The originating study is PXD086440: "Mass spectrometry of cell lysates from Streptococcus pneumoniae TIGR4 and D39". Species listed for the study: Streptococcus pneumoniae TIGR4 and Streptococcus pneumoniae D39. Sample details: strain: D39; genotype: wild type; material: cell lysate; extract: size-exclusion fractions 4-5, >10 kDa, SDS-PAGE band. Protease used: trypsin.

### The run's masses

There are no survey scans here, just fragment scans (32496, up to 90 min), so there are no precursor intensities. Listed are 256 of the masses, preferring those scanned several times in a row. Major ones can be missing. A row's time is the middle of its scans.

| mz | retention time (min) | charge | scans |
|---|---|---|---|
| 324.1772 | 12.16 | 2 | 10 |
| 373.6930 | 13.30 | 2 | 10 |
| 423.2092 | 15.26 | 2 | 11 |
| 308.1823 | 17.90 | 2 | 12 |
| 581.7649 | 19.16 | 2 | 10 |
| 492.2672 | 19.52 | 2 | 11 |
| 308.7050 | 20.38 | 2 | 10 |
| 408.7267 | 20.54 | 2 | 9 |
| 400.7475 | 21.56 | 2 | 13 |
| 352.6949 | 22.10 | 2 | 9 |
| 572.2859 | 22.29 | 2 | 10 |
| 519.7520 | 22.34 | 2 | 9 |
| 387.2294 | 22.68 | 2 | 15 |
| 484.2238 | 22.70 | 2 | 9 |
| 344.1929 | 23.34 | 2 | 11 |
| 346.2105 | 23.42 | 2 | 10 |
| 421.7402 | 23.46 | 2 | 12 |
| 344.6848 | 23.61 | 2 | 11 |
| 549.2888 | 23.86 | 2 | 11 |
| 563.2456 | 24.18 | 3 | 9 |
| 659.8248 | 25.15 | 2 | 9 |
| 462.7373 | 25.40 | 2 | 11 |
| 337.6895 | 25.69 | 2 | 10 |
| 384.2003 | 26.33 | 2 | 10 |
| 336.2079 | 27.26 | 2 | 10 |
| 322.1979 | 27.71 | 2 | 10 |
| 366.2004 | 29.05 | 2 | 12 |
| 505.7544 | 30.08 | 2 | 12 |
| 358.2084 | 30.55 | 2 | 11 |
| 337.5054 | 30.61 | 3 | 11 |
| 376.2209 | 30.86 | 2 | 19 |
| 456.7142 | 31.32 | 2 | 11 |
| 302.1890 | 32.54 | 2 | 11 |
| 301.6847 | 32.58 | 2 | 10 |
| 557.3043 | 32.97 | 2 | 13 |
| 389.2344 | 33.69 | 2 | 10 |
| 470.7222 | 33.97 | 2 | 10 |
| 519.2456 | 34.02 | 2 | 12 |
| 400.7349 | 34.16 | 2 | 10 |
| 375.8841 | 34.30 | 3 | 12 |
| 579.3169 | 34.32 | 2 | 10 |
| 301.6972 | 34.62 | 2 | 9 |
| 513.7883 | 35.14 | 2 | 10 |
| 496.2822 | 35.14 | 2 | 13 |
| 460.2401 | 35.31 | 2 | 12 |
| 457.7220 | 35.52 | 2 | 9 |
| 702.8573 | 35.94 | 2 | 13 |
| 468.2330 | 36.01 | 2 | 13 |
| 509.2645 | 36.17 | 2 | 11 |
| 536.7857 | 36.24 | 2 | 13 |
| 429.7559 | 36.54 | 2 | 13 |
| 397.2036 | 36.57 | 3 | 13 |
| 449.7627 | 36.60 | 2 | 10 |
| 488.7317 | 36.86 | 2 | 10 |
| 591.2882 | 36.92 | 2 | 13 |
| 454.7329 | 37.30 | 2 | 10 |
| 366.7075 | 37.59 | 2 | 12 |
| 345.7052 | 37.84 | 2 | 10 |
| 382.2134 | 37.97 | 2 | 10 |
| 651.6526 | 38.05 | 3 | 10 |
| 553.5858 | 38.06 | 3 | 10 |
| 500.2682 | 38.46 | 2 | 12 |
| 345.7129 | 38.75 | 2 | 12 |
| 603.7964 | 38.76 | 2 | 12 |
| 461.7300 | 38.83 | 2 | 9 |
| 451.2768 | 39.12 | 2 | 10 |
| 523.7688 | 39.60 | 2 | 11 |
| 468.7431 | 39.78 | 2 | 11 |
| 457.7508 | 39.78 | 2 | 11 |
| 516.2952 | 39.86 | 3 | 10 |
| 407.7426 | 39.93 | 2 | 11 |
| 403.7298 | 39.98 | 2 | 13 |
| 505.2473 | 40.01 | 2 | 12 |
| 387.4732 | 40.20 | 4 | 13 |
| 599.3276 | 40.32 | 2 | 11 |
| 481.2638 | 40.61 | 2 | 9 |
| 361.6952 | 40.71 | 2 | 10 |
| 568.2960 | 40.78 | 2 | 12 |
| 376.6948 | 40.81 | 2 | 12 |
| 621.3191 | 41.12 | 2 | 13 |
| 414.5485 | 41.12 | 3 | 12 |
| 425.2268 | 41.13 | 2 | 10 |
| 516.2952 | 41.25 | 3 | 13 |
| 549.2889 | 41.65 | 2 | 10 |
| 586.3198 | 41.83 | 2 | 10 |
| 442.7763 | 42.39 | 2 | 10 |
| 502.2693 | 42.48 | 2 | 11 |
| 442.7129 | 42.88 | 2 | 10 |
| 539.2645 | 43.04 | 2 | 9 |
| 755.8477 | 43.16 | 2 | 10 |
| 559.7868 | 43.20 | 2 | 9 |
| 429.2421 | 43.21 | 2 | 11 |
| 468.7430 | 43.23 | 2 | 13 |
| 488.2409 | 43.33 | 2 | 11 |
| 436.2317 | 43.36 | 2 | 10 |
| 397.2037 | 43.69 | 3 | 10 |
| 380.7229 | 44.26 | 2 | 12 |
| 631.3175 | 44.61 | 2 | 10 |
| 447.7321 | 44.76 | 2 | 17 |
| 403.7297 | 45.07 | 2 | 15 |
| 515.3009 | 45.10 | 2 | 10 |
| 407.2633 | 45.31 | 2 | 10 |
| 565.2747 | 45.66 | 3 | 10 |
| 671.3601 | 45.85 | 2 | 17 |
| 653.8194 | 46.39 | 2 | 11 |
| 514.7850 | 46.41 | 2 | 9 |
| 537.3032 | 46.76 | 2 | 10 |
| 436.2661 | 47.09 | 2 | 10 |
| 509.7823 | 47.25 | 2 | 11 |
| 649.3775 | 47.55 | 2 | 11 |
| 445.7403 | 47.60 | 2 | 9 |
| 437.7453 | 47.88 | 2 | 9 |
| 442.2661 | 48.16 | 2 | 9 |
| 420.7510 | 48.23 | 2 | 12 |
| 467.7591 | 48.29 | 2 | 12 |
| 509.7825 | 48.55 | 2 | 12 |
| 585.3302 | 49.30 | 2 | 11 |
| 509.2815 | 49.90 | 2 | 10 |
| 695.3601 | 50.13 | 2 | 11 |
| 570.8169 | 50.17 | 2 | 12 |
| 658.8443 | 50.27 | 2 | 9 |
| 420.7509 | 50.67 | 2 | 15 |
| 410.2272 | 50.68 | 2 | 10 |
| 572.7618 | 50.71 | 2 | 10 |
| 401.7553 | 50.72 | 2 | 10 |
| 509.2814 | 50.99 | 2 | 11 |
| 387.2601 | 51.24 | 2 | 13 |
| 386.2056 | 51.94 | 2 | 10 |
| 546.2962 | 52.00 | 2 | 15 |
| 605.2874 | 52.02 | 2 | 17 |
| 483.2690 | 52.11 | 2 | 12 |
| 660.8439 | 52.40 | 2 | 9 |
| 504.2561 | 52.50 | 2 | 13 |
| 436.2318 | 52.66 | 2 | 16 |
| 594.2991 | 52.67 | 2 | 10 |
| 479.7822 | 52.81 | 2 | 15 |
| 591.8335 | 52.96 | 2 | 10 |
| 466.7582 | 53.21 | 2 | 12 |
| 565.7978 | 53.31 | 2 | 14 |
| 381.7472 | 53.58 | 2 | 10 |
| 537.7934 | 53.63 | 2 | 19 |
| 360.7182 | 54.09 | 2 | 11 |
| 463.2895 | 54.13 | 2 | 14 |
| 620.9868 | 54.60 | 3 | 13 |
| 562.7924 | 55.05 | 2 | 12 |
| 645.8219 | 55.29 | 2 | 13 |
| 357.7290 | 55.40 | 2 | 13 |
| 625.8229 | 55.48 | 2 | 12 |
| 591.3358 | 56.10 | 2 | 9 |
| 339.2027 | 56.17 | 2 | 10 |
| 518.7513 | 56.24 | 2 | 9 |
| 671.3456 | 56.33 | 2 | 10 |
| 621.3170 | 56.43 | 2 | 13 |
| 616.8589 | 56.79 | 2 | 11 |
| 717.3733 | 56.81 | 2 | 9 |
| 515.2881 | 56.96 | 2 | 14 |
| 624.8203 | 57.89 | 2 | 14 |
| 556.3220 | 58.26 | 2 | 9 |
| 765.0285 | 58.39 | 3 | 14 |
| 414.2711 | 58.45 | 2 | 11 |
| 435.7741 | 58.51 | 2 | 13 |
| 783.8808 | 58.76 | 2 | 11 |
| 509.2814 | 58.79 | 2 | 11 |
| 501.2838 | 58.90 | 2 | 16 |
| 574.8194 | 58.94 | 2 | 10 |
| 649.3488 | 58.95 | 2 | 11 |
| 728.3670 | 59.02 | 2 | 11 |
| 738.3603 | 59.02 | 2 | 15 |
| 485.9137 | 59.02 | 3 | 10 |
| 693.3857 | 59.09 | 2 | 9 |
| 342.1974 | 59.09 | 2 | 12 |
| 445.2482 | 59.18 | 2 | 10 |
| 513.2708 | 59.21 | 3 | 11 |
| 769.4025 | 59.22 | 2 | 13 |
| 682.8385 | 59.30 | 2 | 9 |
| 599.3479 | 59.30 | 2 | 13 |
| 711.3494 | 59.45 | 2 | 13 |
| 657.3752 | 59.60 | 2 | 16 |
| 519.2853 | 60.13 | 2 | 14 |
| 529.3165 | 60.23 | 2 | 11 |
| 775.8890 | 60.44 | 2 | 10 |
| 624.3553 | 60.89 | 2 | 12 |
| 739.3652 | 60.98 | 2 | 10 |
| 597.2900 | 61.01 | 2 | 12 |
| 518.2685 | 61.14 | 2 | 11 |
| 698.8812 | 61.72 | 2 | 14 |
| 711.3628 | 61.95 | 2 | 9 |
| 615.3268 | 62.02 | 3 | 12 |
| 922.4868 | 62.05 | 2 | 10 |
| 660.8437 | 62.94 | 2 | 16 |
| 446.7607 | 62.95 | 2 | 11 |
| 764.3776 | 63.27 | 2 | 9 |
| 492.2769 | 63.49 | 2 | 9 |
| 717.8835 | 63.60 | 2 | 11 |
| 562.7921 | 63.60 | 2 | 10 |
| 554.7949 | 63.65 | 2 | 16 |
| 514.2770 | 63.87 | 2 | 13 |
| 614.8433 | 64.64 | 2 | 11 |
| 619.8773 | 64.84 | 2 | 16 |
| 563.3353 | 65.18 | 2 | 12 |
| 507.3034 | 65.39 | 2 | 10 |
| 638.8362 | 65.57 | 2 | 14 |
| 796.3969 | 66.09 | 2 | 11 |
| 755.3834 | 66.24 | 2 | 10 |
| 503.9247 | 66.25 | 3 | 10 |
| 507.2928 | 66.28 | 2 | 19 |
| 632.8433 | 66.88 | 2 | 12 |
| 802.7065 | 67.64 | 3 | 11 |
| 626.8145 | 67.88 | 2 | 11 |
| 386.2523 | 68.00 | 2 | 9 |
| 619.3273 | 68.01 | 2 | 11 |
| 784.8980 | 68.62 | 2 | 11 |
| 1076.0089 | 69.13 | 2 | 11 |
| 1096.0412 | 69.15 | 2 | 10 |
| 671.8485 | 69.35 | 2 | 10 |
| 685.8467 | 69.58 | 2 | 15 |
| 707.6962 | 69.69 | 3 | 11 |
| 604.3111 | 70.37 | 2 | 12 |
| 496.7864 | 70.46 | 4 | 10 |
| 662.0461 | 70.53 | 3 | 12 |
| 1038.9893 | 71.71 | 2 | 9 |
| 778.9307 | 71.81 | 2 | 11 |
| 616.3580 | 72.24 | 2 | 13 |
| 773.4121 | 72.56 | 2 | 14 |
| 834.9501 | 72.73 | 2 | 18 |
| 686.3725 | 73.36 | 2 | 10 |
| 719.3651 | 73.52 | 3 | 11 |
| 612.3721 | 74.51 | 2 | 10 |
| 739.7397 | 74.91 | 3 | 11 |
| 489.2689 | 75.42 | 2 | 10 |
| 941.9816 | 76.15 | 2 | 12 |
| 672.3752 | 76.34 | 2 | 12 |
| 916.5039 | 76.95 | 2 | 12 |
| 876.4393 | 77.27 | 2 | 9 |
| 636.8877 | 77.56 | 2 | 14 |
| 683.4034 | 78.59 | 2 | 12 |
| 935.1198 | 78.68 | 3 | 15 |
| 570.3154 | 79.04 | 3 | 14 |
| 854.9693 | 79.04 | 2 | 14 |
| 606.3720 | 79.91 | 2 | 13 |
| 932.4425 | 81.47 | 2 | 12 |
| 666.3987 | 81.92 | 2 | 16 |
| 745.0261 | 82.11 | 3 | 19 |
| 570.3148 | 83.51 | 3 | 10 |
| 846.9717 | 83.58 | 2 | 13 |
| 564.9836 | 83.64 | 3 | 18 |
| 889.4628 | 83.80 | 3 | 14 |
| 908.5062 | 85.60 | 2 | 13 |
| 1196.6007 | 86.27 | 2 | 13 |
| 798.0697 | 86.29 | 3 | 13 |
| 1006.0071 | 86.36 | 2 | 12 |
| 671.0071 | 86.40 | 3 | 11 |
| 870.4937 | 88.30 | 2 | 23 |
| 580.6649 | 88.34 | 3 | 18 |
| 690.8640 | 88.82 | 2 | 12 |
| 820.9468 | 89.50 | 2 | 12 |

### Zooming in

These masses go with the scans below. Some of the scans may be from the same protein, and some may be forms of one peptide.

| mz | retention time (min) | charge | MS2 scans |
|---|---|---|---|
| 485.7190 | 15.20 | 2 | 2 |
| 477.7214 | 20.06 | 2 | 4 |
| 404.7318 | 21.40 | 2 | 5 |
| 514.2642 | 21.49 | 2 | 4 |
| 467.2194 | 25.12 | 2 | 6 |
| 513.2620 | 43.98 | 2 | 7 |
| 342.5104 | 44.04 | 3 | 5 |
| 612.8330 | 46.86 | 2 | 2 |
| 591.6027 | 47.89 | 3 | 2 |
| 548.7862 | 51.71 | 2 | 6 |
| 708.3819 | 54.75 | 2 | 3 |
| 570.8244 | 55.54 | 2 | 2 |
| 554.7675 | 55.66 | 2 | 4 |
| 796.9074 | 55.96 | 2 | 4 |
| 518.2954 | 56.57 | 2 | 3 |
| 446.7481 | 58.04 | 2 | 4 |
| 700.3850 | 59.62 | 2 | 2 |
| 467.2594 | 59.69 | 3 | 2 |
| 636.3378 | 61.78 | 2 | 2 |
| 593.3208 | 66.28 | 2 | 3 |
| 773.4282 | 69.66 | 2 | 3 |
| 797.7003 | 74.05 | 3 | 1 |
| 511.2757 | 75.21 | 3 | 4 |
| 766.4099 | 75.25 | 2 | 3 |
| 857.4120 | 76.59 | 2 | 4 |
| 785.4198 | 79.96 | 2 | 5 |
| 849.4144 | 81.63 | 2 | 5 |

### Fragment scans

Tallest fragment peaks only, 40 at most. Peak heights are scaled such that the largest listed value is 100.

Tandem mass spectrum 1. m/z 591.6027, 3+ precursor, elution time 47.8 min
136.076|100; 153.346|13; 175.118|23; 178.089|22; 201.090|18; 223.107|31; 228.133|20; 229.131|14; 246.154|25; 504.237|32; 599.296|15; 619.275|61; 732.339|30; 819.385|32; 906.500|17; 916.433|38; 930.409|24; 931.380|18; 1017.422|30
Call: INAEAENDPSLDEEAR
Match confidence: firm
Also possible: -
Source protein: Arginine--tRNA ligase (argS, Q04I94)
Peak identities: 175.118 (y1) | 228.133 (b2) | 229.131 (y2-17) | 246.154 (y2) | 504.237 (y4) | 619.275 (y5) | 732.339 (y6) | 819.385 (y7) | 916.433 (y8)

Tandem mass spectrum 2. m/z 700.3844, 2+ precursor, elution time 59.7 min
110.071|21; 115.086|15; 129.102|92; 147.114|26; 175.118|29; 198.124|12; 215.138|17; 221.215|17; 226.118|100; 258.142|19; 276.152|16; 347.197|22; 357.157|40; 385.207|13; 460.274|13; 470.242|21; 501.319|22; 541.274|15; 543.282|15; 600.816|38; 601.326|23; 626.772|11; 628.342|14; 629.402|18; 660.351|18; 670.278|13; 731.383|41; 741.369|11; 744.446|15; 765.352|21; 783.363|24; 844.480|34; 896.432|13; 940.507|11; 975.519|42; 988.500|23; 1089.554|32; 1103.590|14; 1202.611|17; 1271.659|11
Call: KAPQMIAAELAEK
Match confidence: firm
Also possible: -
Source protein: Arginine--tRNA ligase (argS, Q04I94)
Peak identities: 129.102 (y1-18) | 147.114 (y1) | 258.142 (y2-18) | 276.152 (y2) | 347.197 (y3) | 357.157 (PQM internal) | 385.207 (IAAE internal) | 460.274 (y4) | 470.242 (PQMI internal) | 543.282 (y10-18^2+) | 600.816 (y11^2+) | 660.351 (y6) | 731.383 (y7) | 844.480 (y8) | 940.507 (b9) | 975.519 (y9) | 1103.590 (y10) | 1271.659 (y12)
Likely co-fragmented peptide: GSEAHSTIILTDEDKNVLR, 3+, precursor 700.03. Ions: 175.118 (y1) | 670.278 (b7) | 783.363 (b8) | 988.500 (y8) | 1089.554 (y9)

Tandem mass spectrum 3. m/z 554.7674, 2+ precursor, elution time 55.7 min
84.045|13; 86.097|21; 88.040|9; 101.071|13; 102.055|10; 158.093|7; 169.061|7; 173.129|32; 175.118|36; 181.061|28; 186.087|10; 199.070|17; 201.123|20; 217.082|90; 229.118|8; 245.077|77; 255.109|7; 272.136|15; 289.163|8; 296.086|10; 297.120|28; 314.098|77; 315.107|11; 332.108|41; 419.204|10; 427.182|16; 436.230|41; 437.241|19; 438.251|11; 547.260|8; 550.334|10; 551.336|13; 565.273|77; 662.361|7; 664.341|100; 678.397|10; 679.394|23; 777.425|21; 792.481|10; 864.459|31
Call: DESLVEFNR
Match confidence: firm
Also possible: -
Source protein: Arginine--tRNA ligase (argS, Q04I94)
Peak identities: 84.045 (imm E-18) | 86.097 (imm L/I) | 88.040 (a1) | 102.055 (imm E) | 158.093 (y1-17) | 173.129 (SL-28 internal) | 175.118 (y1) | 201.123 (SL internal) | 217.082 (a2) | 229.118 (VE internal) | 245.077 (b2) | 272.136 (y2-17) | 289.163 (y2) | 314.098 (b3-18) | 332.108 (b3) | 419.204 (y3-17) | 427.182 (b4-18) | 436.230 (y3) | 547.260 (y4-18) | 565.273 (y4) | 664.341 (y5) | 777.425 (y6) | 864.459 (y7)

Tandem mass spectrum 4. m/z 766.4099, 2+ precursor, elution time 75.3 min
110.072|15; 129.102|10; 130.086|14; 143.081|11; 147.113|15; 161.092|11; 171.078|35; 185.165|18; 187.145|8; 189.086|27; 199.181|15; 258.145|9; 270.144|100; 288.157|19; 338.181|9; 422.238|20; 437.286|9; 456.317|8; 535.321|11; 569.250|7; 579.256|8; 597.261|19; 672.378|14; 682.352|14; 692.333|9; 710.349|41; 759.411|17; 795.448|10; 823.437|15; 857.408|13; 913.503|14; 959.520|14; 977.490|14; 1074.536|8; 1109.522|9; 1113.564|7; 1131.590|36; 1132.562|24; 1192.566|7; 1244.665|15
Call: STVIGDSLSHIFQK
Match confidence: firm
Also possible: -
Source protein: Arginine--tRNA ligase (argS, Q04I94)
Peak identities: 110.072 (imm H) | 129.102 (y1-18) | 130.086 (y1-17) | 147.113 (y1) | 161.092 (a2) | 171.078 (b2-18) | 189.086 (b2) | 258.145 (y2-17) | 270.144 (b3-18) | 288.157 (b3) | 338.181 (LSH internal) | 422.238 (y3) | 535.321 (y4) | 672.378 (y5) | 759.411 (y6) | 959.520 (y8) | 1113.564 (y10-18) | 1131.590 (y10) | 1244.665 (y11)

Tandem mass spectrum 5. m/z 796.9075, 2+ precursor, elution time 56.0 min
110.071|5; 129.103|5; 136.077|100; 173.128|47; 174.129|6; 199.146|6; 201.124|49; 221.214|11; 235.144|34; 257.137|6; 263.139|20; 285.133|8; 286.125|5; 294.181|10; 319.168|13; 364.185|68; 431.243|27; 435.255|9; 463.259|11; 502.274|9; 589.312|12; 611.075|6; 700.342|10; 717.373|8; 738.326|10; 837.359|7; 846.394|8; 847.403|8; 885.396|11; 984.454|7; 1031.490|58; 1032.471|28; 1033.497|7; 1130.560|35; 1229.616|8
Call: SIYVVGQEQSAHFK
Match confidence: firm
Also possible: -
Source protein: Arginine--tRNA ligase (argS, Q04I94)
Peak identities: 110.071 (imm H) | 129.103 (y1-18) | 136.077 (imm Y) | 173.128 (a2) | 199.146 (VV internal) | 201.124 (b2) | 235.144 (YV-28 internal) | 263.139 (YV internal) | 285.133 (HF internal) | 294.181 (y2) | 364.185 (b3) | 431.243 (y3) | 463.259 (b4) | 502.274 (y4) | 589.312 (y5) | 700.342 (y6-17) | 717.373 (y6) | 846.394 (y7) | 847.403 (y7 isotope) | 1031.490 (y9) | 1130.560 (y10) | 1229.616 (y11)

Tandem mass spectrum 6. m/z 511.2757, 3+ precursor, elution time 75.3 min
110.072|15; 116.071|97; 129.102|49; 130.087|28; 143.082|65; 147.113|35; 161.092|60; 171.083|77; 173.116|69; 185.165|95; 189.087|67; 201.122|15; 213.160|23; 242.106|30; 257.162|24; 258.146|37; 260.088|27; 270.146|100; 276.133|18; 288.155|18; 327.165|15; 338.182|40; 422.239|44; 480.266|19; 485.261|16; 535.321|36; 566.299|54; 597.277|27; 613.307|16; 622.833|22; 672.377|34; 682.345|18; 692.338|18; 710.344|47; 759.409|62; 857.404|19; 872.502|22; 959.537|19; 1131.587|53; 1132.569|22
Same neutral mass as scan 4, at another charge and at about the same time. Recurring here: scan 4's b3, y1, y3, y4, y5, y6, y8 and y10.
Call: STVIGDSLSHIFQK
Match confidence: firm
Also possible: -
Source protein: Arginine--tRNA ligase (argS, Q04I94)
Peak identities: 110.072 (imm H) | 129.102 (y1-18) | 130.087 (y1-17) | 147.113 (y1) | 161.092 (a2) | 185.165 (VI-28 internal) | 189.087 (b2) | 201.122 (TV internal) | 213.160 (VI internal) | 257.162 (y2-18) | 258.146 (y2-17) | 260.088 (GDS internal) | 270.146 (b3-18) | 276.133 (FQ internal) | 288.155 (b3) | 338.182 (LSH internal) | 422.239 (y3) | 480.266 (y8^2+) | 535.321 (y4) | 566.299 (y10^2+) | 622.833 (y11^2+) | 672.377 (y5) | 759.409 (y6) | 872.502 (y7) | 959.537 (y8) | 1131.587 (y10)

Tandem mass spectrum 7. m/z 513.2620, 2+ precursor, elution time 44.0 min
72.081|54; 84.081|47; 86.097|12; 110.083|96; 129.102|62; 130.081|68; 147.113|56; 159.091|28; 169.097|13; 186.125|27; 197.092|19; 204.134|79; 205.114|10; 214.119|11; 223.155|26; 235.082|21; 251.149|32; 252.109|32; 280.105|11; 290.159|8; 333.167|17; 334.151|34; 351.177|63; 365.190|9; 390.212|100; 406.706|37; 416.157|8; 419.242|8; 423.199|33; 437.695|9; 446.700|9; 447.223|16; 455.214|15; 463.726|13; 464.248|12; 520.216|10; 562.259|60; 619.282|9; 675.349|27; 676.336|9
Call: VNHLGDWGK
Match confidence: firm
Also possible: -
Source protein: Arginine--tRNA ligase (argS, Q04I94)
Peak identities: 72.081 (imm V) | 84.081 (imm K-17) | 86.097 (imm L/I) | 129.102 (y1-18) | 147.113 (y1) | 159.091 (imm W) | 186.125 (a2) | 197.092 (b2-17) | 204.134 (y2) | 214.119 (b2) | 223.155 (HL-28 internal) | 251.149 (HL internal) | 252.109 (NH internal) | 333.167 (b3-18) | 334.151 (b3-17) | 351.177 (b3) | 365.190 (NHL internal) | 390.212 (y3) | 406.706 (y7^2+) | 416.157 (GDWG internal) | 423.199 (HLGD internal) | 455.214 (y8-17^2+) | 463.726 (y8^2+) | 562.259 (y5) | 619.282 (b6-17) | 675.349 (y6)

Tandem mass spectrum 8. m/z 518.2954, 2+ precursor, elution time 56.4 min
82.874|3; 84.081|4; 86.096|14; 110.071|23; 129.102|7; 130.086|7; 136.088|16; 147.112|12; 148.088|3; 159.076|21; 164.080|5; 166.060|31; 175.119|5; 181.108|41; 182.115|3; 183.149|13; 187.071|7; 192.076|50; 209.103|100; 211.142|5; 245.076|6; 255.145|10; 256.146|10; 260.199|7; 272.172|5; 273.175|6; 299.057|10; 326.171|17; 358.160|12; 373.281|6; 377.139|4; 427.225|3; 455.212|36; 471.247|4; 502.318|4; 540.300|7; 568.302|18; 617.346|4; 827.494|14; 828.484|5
Call: AHPIDELLK
Match confidence: firm
Also possible: -
Source protein: Arginine--tRNA ligase (argS, Q04I94)
Peak identities: 84.081 (imm K-17) | 86.096 (imm L/I) | 110.071 (imm H) | 129.102 (y1-18) | 130.086 (y1-17) | 147.112 (y1) | 181.108 (a2) | 183.149 (PI-28 internal) | 209.103 (b2) | 211.142 (PI internal) | 245.076 (DE internal) | 260.199 (y2) | 326.171 (PID internal) | 358.160 (IDE internal) | 373.281 (y3) | 455.212 (PIDE internal) | 471.247 (IDEL internal) | 502.318 (y4) | 617.346 (y5) | 827.494 (y7)

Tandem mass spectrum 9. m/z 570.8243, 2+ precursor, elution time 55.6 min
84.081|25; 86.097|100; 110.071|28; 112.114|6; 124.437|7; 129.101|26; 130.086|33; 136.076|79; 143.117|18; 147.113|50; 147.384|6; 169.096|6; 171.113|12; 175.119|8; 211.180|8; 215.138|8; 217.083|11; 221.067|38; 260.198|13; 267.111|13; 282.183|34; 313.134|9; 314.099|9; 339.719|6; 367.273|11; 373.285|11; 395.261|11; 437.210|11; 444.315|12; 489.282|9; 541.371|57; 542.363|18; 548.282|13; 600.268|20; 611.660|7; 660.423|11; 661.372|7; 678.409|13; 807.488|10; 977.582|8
Call: YGIEHPALIK
Match confidence: firm
Also possible: -
Source protein: Arginine--tRNA ligase (argS, Q04I94)
Peak identities: 84.081 (imm K-17) | 86.097 (imm L/I) | 110.071 (imm H) | 129.101 (y1-18) | 130.086 (y1-17) | 136.076 (imm Y) | 143.117 (GI-28 internal) | 147.113 (y1) | 169.096 (PA internal) | 171.113 (GI internal) | 260.198 (y2) | 267.111 (EH internal) | 282.183 (PAL internal) | 339.719 (y6^2+) | 373.285 (y3) | 444.315 (y4) | 541.371 (y5) | 600.268 (b5) | 807.488 (y7) | 977.582 (y9)

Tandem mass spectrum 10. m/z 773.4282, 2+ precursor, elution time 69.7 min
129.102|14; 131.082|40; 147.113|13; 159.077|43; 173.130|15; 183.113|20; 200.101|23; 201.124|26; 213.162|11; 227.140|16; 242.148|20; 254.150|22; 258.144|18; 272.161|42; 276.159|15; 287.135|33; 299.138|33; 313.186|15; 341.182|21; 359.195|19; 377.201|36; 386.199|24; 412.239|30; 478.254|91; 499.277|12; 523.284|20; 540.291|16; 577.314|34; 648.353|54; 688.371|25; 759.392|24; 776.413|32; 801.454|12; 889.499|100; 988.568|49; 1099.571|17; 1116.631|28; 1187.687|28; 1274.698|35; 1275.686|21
Call: SAISAQVLQAVTTEK
Match confidence: firm
Also possible: -
Source protein: Arginine--tRNA ligase (argS, Q04I94)
Peak identities: 129.102 (y1-18) | 131.082 (a2) | 147.113 (y1) | 159.077 (b2) | 173.130 (IS-28 internal) | 183.113 (IS-18 internal) | 201.124 (IS internal) | 213.162 (VL internal) | 242.148 (LQ internal) | 254.150 (b3-18) | 258.144 (y2-18) | 272.161 (b3) | 276.159 (y2) | 287.135 (SAQ internal) | 313.186 (LQA internal) | 341.182 (b4-18) | 359.195 (b4) | 377.201 (y3) | 478.254 (y4) | 577.314 (y5) | 648.353 (y6) | 759.392 (y7-17) | 776.413 (y7) | 889.499 (y8) | 988.568 (y9) | 1116.631 (y10) | 1187.687 (y11) | 1274.698 (y12)

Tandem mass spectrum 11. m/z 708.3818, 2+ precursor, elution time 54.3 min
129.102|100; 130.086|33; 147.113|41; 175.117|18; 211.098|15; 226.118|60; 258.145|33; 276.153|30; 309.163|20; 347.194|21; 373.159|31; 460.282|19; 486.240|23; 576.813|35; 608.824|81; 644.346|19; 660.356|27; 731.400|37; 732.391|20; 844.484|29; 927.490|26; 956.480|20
Against scan 2, this peptide measures about 15.99 Da heavier. Recurring here: that scan's y1, y2, y3, y4, y6, y7 and y8. Moved by the same mass, divided by the ion's charge: that scan's b9 to 956.480, y11^2+ to 608.824.
Call: KAPQM[Oxidation]IAAELAEK
Match confidence: firm
Also possible: -
Source protein: Arginine--tRNA ligase (argS, Q04I94)
Peak identities: 129.102 (y1-18) | 130.086 (y1-17) | 147.113 (y1) | 226.118 (PQ internal) | 258.145 (y2-18) | 276.153 (y2) | 347.194 (y3) | 373.159 (PQM[Oxidation] internal) | 460.282 (y4) | 486.240 (PQM[Oxidation]I internal) | 608.824 (y11^2+) | 644.346 (y12^2+) | 660.356 (y6) | 731.400 (y7) | 844.484 (y8) | 956.480 (b9)

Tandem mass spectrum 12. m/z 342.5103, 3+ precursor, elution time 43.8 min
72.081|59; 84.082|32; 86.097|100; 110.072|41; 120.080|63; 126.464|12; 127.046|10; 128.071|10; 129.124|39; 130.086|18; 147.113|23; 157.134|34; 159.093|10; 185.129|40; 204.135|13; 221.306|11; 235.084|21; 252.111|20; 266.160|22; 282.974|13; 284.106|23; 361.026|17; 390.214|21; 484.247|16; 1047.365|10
The same neutral mass as scan 7, at another charge and at about the same time. Recurring here: that scan's y1, y2 and y3.
Call: VNHLGDWGK
Match confidence: good
Also possible: -
Source protein: Arginine--tRNA ligase (argS, Q04I94)
Peak identities: 72.081 (imm V) | 84.082 (imm K-17) | 86.097 (imm L/I) | 110.072 (imm H) | 130.086 (y1-17) | 147.113 (y1) | 159.093 (imm W) | 204.135 (y2) | 252.111 (NH internal) | 390.214 (y3)

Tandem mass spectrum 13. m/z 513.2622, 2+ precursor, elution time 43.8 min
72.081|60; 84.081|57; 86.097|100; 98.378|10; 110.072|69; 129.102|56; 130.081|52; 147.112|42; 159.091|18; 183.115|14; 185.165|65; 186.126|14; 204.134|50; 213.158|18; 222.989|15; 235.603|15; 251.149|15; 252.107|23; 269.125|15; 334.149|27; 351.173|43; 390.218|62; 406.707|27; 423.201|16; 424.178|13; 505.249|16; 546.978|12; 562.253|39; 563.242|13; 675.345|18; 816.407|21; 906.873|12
Same precursor as scan 7 and at about the same time. Shared peaks include that scan's b3, y1, y2, y3, y5, y6 and y7^2+.
Call: VNHLGDWGK
Match confidence: firm
Also possible: -
Source protein: Arginine--tRNA ligase (argS, Q04I94)
Peak identities: 72.081 (imm V) | 84.081 (imm K-17) | 86.097 (imm L/I) | 110.072 (imm H) | 129.102 (y1-18) | 147.112 (y1) | 159.091 (imm W) | 186.126 (a2) | 204.134 (y2) | 251.149 (HL internal) | 252.107 (NH internal) | 334.149 (b3-17) | 351.173 (b3) | 390.218 (y3) | 406.707 (y7^2+) | 423.201 (HLGD internal) | 505.249 (y4) | 562.253 (y5) | 675.345 (y6)

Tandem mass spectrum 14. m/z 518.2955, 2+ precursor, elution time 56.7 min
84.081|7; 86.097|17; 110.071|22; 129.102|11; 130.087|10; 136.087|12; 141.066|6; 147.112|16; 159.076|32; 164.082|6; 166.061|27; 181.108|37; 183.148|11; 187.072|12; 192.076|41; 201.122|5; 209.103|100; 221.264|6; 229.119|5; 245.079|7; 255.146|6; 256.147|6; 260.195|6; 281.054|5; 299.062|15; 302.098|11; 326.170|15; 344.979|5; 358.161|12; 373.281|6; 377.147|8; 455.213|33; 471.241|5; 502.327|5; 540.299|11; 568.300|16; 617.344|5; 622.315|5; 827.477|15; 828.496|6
The same precursor as scan 8 and at about the same time. Shared peaks include scan 8's b2, y1, y2, y3, y4, y5 and y7.
Call: AHPIDELLK
Match confidence: firm
Also possible: -
Source protein: Arginine--tRNA ligase (argS, Q04I94)
Peak identities: 84.081 (imm K-17) | 86.097 (imm L/I) | 110.071 (imm H) | 129.102 (y1-18) | 130.087 (y1-17) | 147.112 (y1) | 181.108 (a2) | 201.122 (b4-18^2+) | 209.103 (b2) | 229.119 (ID internal) | 260.195 (y2) | 326.170 (PID internal) | 358.161 (IDE internal) | 373.281 (y3) | 455.213 (PIDE internal) | 471.241 (IDEL internal) | 502.327 (y4) | 617.344 (y5) | 827.477 (y7)

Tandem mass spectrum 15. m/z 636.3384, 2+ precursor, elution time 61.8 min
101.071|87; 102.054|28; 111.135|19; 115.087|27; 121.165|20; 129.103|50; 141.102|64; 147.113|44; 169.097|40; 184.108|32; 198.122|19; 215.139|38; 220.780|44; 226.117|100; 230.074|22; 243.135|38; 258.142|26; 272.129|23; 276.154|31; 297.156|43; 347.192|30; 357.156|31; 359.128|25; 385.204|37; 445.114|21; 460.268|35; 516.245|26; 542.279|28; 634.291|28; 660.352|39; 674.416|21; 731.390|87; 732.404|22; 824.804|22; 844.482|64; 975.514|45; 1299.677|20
Compared with scan 2, this peptide measures about 128.09 Da lighter. Shared peaks include scan 2's y1, y2, y3, y4, y6, y7, y8 and y9.
Call: APQMIAAELAEK
Match confidence: firm
Also possible: -
Source protein: Arginine--tRNA ligase (argS, Q04I94)
Peak identities: 101.071 (imm Q) | 102.054 (imm E) | 129.103 (y1-18) | 141.102 (a2) | 147.113 (y1) | 169.097 (b2) | 258.142 (y2-18) | 276.154 (y2) | 297.156 (b3) | 347.192 (y3) | 357.156 (PQM internal) | 385.204 (IAAE internal) | 460.268 (y4) | 660.352 (y6) | 731.390 (y7) | 844.482 (y8) | 975.514 (y9)

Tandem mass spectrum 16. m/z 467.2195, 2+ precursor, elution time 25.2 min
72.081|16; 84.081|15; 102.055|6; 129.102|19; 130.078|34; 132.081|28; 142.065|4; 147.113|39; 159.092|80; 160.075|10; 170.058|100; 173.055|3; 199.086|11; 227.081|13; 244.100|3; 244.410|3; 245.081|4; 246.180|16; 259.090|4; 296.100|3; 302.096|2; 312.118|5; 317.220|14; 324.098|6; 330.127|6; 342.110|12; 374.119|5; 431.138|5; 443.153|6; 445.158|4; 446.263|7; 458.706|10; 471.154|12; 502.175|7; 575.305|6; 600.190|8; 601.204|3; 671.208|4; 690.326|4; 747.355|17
Call: WGDEEAVK
Match confidence: firm
Also possible: -
Source protein: Arginine--tRNA ligase (argS, Q04I94)
Peak identities: 72.081 (imm V) | 84.081 (imm K-17) | 102.055 (imm E) | 129.102 (y1-18) | 147.113 (y1) | 159.092 (imm W) | 246.180 (y2) | 302.096 (GDE internal) | 312.118 (EEA-18 internal) | 317.220 (y3) | 330.127 (EEA internal) | 374.119 (DEE internal) | 431.138 (GDEE internal) | 445.158 (DEEA internal) | 446.263 (y4) | 458.706 (precursor-17^2+) | 575.305 (y5) | 690.326 (y6) | 747.355 (y7)

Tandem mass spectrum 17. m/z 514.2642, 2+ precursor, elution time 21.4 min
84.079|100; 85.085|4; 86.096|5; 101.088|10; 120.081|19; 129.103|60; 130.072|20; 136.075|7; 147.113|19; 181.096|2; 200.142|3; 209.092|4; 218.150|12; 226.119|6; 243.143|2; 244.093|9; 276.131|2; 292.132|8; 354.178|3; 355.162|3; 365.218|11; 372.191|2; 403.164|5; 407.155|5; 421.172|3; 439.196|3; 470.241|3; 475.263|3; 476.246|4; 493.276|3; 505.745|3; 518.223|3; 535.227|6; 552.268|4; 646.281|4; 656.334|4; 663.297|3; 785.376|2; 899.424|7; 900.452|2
Call: KNEYQFAK
Match confidence: firm
Also possible: -
Source protein: Arginine--tRNA ligase (argS, Q04I94)
Peak identities: 84.079 (imm K-17) | 120.081 (imm F) | 129.103 (y1-18) | 136.075 (imm Y) | 147.113 (y1) | 218.150 (y2) | 226.119 (b2-17) | 243.143 (b2) | 354.178 (b3-18) | 355.162 (b3-17) | 365.218 (y3) | 372.191 (b3) | 403.164 (EYQ-18 internal) | 407.155 (NEY internal) | 421.172 (EYQ internal) | 439.196 (YQF internal) | 475.263 (y4-18) | 476.246 (y4-17) | 493.276 (y4) | 505.745 (precursor-17^2+) | 518.223 (b4-17) | 646.281 (b5-17) | 656.334 (y5) | 663.297 (b5) | 785.376 (y6) | 899.424 (y7)

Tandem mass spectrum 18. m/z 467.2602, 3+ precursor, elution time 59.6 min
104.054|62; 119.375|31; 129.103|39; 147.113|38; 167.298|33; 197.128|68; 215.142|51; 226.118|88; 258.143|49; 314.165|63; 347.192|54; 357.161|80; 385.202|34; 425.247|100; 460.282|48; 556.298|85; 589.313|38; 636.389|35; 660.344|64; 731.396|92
The same neutral mass as scan 2, in a different charge state and at about the same time. The peaks in common include that scan's y1, y3, y4, y6 and y7.
Call: KAPQMIAAELAEK
Match confidence: firm
Also possible: -
Source protein: Arginine--tRNA ligase (argS, Q04I94)
Peak identities: 104.054 (imm M) | 129.103 (y1-18) | 147.113 (y1) | 226.118 (PQ internal) | 258.143 (y2-18) | 347.192 (y3) | 357.161 (PQM internal) | 425.247 (b4) | 460.282 (y4) | 556.298 (b5) | 589.313 (y5) | 660.344 (y6) | 731.396 (y7)

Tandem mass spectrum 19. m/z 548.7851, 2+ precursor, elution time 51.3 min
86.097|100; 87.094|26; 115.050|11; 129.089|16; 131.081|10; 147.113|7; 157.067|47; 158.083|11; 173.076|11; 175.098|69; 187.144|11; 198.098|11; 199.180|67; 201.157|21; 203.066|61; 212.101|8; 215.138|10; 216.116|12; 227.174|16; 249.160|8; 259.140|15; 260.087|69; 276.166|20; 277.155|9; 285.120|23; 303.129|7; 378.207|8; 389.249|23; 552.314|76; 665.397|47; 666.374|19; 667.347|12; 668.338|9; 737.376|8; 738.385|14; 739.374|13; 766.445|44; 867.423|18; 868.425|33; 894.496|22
Call: SDGATLYITR
Match confidence: firm
Also possible: -
Source protein: Arginine--tRNA ligase (argS, Q04I94)
Peak identities: 86.097 (imm L/I) | 187.144 (TL-28 internal) | 203.066 (b2) | 215.138 (TL internal) | 249.160 (LY-28 internal) | 259.140 (y2-17) | 260.087 (b3) | 276.166 (y2) | 277.155 (LY internal) | 389.249 (y3) | 552.314 (y4) | 665.397 (y5) | 766.445 (y6) | 894.496 (y8)

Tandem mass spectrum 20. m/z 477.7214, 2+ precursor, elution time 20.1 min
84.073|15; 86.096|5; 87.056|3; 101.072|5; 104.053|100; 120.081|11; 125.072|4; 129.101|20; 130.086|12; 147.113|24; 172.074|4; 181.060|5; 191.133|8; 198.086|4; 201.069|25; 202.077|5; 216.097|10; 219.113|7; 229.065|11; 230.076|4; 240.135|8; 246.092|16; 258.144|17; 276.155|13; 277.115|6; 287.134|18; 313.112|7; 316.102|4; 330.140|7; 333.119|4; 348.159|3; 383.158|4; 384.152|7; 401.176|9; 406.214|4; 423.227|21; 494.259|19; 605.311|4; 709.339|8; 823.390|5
Call: MNSQAFEK
Match confidence: firm
Also possible: -
Source protein: Arginine--tRNA ligase (argS, Q04I94)
Peak identities: 87.056 (imm N) | 101.072 (imm Q) | 104.053 (imm M) | 120.081 (imm F) | 129.101 (y1-18) | 130.086 (y1-17) | 147.113 (y1) | 198.086 (SQ-18 internal) | 216.097 (SQ internal) | 219.113 (AF internal) | 229.065 (b2-17) | 246.092 (b2) | 258.144 (y2-18) | 276.155 (y2) | 277.115 (FE internal) | 287.134 (SQA internal) | 316.102 (b3-17) | 330.140 (NSQ internal) | 333.119 (b3) | 401.176 (NSQA internal) | 423.227 (y3) | 494.259 (y4) | 709.339 (y6) | 823.390 (y7)

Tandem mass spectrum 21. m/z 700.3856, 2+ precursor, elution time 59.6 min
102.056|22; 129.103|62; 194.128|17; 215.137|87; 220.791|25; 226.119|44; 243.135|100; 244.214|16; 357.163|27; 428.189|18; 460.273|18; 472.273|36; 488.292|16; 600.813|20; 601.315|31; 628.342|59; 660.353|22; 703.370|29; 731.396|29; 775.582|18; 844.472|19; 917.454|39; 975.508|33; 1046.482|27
The same neutral mass as scan 18, in a different charge state and at about the same time. Shared peaks include that scan's y4, y6 and y7.
Call: KAPQMIAAELAEK
Match confidence: firm
Also possible: -
Source protein: Arginine--tRNA ligase (argS, Q04I94)
Peak identities: 102.056 (imm E) | 129.103 (y1-18) | 460.273 (y4) | 600.813 (y11^2+) | 660.353 (y6) | 731.396 (y7) | 844.472 (y8) | 975.508 (y9)

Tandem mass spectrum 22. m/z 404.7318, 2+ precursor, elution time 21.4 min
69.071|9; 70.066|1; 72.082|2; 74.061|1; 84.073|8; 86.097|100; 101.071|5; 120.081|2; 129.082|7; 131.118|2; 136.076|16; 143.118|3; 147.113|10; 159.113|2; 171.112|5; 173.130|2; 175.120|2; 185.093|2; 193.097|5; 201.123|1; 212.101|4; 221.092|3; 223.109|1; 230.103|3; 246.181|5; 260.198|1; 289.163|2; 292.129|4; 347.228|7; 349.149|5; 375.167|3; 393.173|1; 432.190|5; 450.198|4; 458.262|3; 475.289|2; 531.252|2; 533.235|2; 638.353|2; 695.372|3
Call: IGYQTVK
Match confidence: firm
Also possible: -
Source protein: Arginine--tRNA ligase (argS, Q04I94)
Peak identities: 72.082 (imm V) | 74.061 (imm T) | 86.097 (imm L/I) | 101.071 (imm Q) | 136.076 (imm Y) | 143.118 (a2) | 147.113 (y1) | 171.112 (b2) | 173.130 (TV-28 internal) | 193.097 (GY-28 internal) | 201.123 (TV internal) | 221.092 (GY internal) | 246.181 (y2) | 292.129 (YQ internal) | 347.228 (y3) | 349.149 (GYQ internal) | 450.198 (GYQT internal) | 458.262 (y4-17) | 475.289 (y4) | 638.353 (y5) | 695.372 (y6)

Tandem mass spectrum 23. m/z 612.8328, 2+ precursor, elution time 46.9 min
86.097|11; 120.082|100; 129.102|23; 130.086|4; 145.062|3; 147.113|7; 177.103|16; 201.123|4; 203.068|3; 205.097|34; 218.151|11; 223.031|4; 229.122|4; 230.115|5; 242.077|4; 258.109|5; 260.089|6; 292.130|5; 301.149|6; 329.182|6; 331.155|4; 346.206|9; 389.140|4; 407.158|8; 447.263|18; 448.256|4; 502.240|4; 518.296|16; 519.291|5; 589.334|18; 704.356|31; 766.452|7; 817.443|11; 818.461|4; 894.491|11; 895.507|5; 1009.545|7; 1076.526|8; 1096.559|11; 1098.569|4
Against scan 19, the neutral mass is about 128.10 Da heavier. Recurring here: scan 19's y6 and y8. Shifted by that mass: that scan's b2 to 331.155 (b3 here).
Call: KSDGATLYITR
Match confidence: good
Also possible: -
Source protein: Arginine--tRNA ligase (argS, Q04I94)
Peak identities: 86.097 (imm L/I) | 230.115 (b5^2+) | 331.155 (b3) | 766.452 (y6) | 894.491 (y8) | 1009.545 (y9) | 1096.559 (y10)
Likely co-fragmented peptide: FGSDLDAATQAK, 2+, precursor 612.30. Ions: 147.113 (y1) | 205.097 (b2) | 218.151 (y2) | 292.130 (b3) | 346.206 (y3) | 407.158 (b4) | 518.296 (y5) | 589.334 (y6) | 704.356 (y7) | 817.443 (y8) | 1076.526 (y11)

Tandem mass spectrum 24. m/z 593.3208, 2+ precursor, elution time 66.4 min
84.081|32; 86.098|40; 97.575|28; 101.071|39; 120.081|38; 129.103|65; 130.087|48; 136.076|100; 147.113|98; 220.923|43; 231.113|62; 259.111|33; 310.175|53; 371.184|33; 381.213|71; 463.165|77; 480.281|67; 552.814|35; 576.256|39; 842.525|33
Call: QFGM[Oxidation]LIVAYK
Match confidence: good
Also possible: -
Source protein: Arginine--tRNA ligase (argS, Q04I94)
Peak identities: 84.081 (imm K-17) | 86.098 (imm L/I) | 101.071 (a1) | 120.081 (imm F) | 129.103 (y1-18) | 130.087 (y1-17) | 136.076 (imm Y) | 147.113 (y1) | 259.111 (b2-17) | 310.175 (y2) | 381.213 (y3) | 463.165 (b4-17) | 480.281 (y4) | 576.256 (b5-17)

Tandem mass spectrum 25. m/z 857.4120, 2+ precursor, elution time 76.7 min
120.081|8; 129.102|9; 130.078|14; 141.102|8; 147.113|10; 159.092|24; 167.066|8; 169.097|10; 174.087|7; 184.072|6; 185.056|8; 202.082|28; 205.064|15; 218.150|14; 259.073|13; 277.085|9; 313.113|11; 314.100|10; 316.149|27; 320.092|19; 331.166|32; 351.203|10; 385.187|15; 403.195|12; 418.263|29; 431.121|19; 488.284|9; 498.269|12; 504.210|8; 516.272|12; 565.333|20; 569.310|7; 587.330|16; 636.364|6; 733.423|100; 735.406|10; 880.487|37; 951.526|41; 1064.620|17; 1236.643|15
Call: NSEM[Oxidation]GDIAFPAFSLAK
Match confidence: firm
Also possible: -
Source protein: Arginine--tRNA ligase (argS, Q04I94)
Peak identities: 120.081 (imm F) | 129.102 (y1-18) | 141.102 (PA-28 internal) | 147.113 (y1) | 169.097 (PA internal) | 174.087 (a2) | 184.072 (b2-18) | 185.056 (b2-17) | 202.082 (b2) | 205.064 (M[Oxidation]G internal) | 218.150 (y2) | 259.073 (EM[Oxidation]-18 internal) | 277.085 (EM[Oxidation] internal) | 313.113 (b3-18) | 314.100 (b3-17) | 320.092 (M[Oxidation]GD internal) | 403.195 (PAFS internal) | 418.263 (y4) | 565.333 (y5) | 636.364 (y6) | 733.423 (y7) | 880.487 (y8) | 951.526 (y9) | 1064.620 (y10) | 1236.643 (y12)

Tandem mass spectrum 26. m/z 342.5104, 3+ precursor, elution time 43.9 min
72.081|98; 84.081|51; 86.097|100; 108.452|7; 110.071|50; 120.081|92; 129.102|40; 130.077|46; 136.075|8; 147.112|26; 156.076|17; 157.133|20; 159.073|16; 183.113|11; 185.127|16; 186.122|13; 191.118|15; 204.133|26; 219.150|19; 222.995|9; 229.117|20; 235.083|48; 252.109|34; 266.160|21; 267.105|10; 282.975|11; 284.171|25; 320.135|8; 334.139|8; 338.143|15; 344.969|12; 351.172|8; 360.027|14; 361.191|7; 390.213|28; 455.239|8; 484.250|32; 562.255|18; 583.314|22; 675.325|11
The same neutral mass as scan 7, at another charge and at about the same time. The peaks in common include scan 7's b3, y1, y2, y3 and y5.
Call: VNHLGDWGK
Match confidence: firm
Also possible: -
Source protein: Arginine--tRNA ligase (argS, Q04I94)
Peak identities: 72.081 (imm V) | 84.081 (imm K-17) | 86.097 (imm L/I) | 110.071 (imm H) | 129.102 (y1-18) | 147.112 (y1) | 186.122 (a2) | 204.133 (y2) | 351.172 (b3) | 390.213 (y3) | 562.255 (y5)

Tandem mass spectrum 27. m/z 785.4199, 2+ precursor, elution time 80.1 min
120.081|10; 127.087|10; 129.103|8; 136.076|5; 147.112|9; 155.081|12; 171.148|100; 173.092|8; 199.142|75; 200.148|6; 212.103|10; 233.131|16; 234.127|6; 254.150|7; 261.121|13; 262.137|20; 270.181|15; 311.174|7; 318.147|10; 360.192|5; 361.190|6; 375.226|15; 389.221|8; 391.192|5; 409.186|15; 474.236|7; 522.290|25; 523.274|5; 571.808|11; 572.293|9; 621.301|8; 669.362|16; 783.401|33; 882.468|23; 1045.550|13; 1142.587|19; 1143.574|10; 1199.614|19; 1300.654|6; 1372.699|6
Call: VVATGPYVNFFLDK
Match confidence: firm
Also possible: -
Source protein: Arginine--tRNA ligase (argS, Q04I94)
Peak identities: 120.081 (imm F) | 127.087 (GP-28 internal) | 129.103 (y1-18) | 136.076 (imm Y) | 147.112 (y1) | 155.081 (GP internal) | 171.148 (a2) | 173.092 (AT internal) | 199.142 (b2) | 262.137 (y2) | 270.181 (b3) | 318.147 (GPY internal) | 360.192 (PYV internal) | 361.190 (VNF internal) | 375.226 (y3) | 409.186 (NFF internal) | 474.236 (PYVN internal) | 522.290 (y4) | 523.274 (y8^2+) | 571.808 (y9^2+) | 621.301 (PYVNF internal) | 669.362 (y5) | 783.401 (y6) | 882.468 (y7) | 1045.550 (y8) | 1142.587 (y9) | 1199.614 (y10) | 1300.654 (y11)

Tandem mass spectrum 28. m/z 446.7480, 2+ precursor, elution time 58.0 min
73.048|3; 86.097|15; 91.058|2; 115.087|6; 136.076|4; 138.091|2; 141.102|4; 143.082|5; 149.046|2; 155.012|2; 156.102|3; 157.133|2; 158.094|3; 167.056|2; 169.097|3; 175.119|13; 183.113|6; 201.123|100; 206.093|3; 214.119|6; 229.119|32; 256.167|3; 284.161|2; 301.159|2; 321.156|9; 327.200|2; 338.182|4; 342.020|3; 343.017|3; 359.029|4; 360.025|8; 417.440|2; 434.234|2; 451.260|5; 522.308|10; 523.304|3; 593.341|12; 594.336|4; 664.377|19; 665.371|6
Call: DLAAALYR
Match confidence: firm
Also possible: -
Source protein: Arginine--tRNA ligase (argS, Q04I94)
Peak identities: 86.097 (imm L/I) | 115.087 (AA-28 internal) | 136.076 (imm Y) | 143.082 (AA internal) | 158.094 (y1-17) | 175.119 (y1) | 201.123 (a2) | 214.119 (AAA internal) | 229.119 (b2) | 256.167 (LAA internal) | 321.156 (y2-17) | 327.200 (LAAA internal) | 338.182 (y2) | 522.308 (y4) | 593.341 (y5) | 664.377 (y6)

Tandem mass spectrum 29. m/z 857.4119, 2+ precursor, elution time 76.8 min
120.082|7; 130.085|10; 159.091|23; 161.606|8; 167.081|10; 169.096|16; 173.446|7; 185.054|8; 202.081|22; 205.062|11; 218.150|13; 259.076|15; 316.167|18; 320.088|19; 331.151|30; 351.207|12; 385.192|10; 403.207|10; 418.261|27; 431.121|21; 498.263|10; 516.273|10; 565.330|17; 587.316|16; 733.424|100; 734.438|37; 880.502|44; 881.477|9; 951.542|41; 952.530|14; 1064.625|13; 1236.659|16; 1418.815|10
Same precursor as scan 25 and at about the same time. Shared peaks include that scan's y2, y4, y5, y7, y8, y9, y10 and y12.
Call: NSEM[Oxidation]GDIAFPAFSLAK
Match confidence: firm
Also possible: -
Source protein: Arginine--tRNA ligase (argS, Q04I94)
Peak identities: 120.082 (imm F) | 130.085 (y1-17) | 169.096 (PA internal) | 185.054 (b2-17) | 202.081 (b2) | 218.150 (y2) | 316.167 (AFP internal) | 320.088 (M[Oxidation]GD internal) | 418.261 (y4) | 565.330 (y5) | 587.316 (PAFSLA internal) | 733.424 (y7) | 880.502 (y8) | 951.542 (y9) | 1064.625 (y10) | 1236.659 (y12)

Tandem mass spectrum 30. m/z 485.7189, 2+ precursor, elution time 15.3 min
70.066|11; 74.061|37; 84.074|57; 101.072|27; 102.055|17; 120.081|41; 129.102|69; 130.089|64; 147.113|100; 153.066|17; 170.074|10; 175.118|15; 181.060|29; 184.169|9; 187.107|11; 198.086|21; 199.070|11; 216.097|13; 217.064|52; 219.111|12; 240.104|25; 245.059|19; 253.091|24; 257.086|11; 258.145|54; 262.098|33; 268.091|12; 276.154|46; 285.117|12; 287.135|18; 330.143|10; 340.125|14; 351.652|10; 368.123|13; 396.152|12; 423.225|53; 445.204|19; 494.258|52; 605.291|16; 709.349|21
Compared with scan 20, the neutral mass is about 16.00 Da heavier. The peaks in common include that scan's y1, y2, y3, y4 and y6.
Call: M[Oxidation]NSQAFEK
Match confidence: firm
Also possible: -
Source protein: Arginine--tRNA ligase (argS, Q04I94)
Peak identities: 101.072 (imm Q) | 102.055 (imm E) | 120.081 (imm F) | 129.102 (y1-18) | 147.113 (y1) | 198.086 (b2-64) | 245.059 (b2-17) | 258.145 (y2-18) | 276.154 (y2) | 285.117 (b3-64) | 287.135 (SQA internal) | 423.225 (y3) | 494.258 (y4) | 605.291 (y5-17) | 709.349 (y6)

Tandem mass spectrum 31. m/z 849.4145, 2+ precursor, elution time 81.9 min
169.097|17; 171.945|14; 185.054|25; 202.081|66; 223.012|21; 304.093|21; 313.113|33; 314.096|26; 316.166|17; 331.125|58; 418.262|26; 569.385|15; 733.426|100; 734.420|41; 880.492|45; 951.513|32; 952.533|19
Relative to scan 29, this peptide measures about 15.99 Da lighter. Shared peaks include scan 29's b2, y4, y7 and y8.
Call: NSEMGDIAFPAFSLAK
Match confidence: good
Also possible: -
Source protein: Arginine--tRNA ligase (argS, Q04I94)
Peak identities: 169.097 (PA internal) | 185.054 (b2-17) | 202.081 (b2) | 304.093 (MGD internal) | 313.113 (b3-18) | 314.096 (b3-17) | 316.166 (AFP internal) | 331.125 (b3) | 418.262 (y4) | 733.426 (y7) | 880.492 (y8) | 951.513 (y9)

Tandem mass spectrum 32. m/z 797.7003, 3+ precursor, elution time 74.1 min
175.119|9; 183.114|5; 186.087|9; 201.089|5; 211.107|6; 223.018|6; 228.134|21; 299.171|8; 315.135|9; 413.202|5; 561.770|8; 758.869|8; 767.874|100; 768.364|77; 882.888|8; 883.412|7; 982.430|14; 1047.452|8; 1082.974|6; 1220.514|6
Call: INAEAENDPSLDEEAREWFR
Match confidence: good
Also possible: -
Source protein: Arginine--tRNA ligase (argS, Q04I94)
Peak identities: 175.119 (y1) | 186.087 (NA internal) | 201.089 (AE internal) | 211.107 (b2-17) | 228.134 (b2) | 299.171 (b3) | 413.202 (DPSL internal) | 561.770 (y8^2+) | 758.869 (y12-18^2+) | 767.874 (y12^2+)

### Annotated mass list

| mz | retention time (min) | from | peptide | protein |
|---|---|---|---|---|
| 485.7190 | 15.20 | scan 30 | M[Oxidation]NSQAFEK | argS |
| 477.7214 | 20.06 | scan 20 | MNSQAFEK | argS |
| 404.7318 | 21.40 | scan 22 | IGYQTVK | argS |
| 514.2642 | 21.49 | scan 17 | KNEYQFAK | argS |
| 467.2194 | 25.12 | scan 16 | WGDEEAVK | argS |
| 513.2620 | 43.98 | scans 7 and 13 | VNHLGDWGK | argS |
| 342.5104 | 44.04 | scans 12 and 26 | VNHLGDWGK | argS |
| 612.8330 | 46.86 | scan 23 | KSDGATLYITR | argS |
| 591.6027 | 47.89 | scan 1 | INAEAENDPSLDEEAR | argS |
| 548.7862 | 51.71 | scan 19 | SDGATLYITR | argS |
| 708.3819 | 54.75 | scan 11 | KAPQM[Oxidation]IAAELAEK | argS |
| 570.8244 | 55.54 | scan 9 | YGIEHPALIK | argS |
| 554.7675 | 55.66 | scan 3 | DESLVEFNR | argS |
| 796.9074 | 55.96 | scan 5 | SIYVVGQEQSAHFK | argS |
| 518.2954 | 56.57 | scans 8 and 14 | AHPIDELLK | argS |
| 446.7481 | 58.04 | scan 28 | DLAAALYR | argS |
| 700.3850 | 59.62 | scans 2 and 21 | KAPQMIAAELAEK | argS |
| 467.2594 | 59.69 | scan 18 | KAPQMIAAELAEK | argS |
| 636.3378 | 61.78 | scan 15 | APQMIAAELAEK | argS |
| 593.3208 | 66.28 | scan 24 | QFGM[Oxidation]LIVAYK | argS |
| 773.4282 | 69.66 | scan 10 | SAISAQVLQAVTTEK | argS |
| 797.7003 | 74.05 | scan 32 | INAEAENDPSLDEEAREWFR | argS |
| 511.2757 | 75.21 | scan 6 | STVIGDSLSHIFQK | argS |
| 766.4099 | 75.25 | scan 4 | STVIGDSLSHIFQK | argS |
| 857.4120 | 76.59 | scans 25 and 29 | NSEM[Oxidation]GDIAFPAFSLAK | argS |
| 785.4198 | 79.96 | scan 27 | VVATGPYVNFFLDK | argS |
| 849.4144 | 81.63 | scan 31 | NSEMGDIAFPAFSLAK | argS |

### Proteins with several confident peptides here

- Scans 1, 2, 3, 4, 5, 6, 7, 8, 9, 10, 11, 12, 13, 14, 15, 16, 17, 18, 19, 20, 21, 22, 23, 24, 25, 26, 27, 28, 29, 30, 31 and 32: 21 peptides of Arginine--tRNA ligase (argS, Q04I94). These scans cover residues 32-47, 51-100, 134-173, 175-191, 196-215, 233-241 and 290-340 of its 563 residues.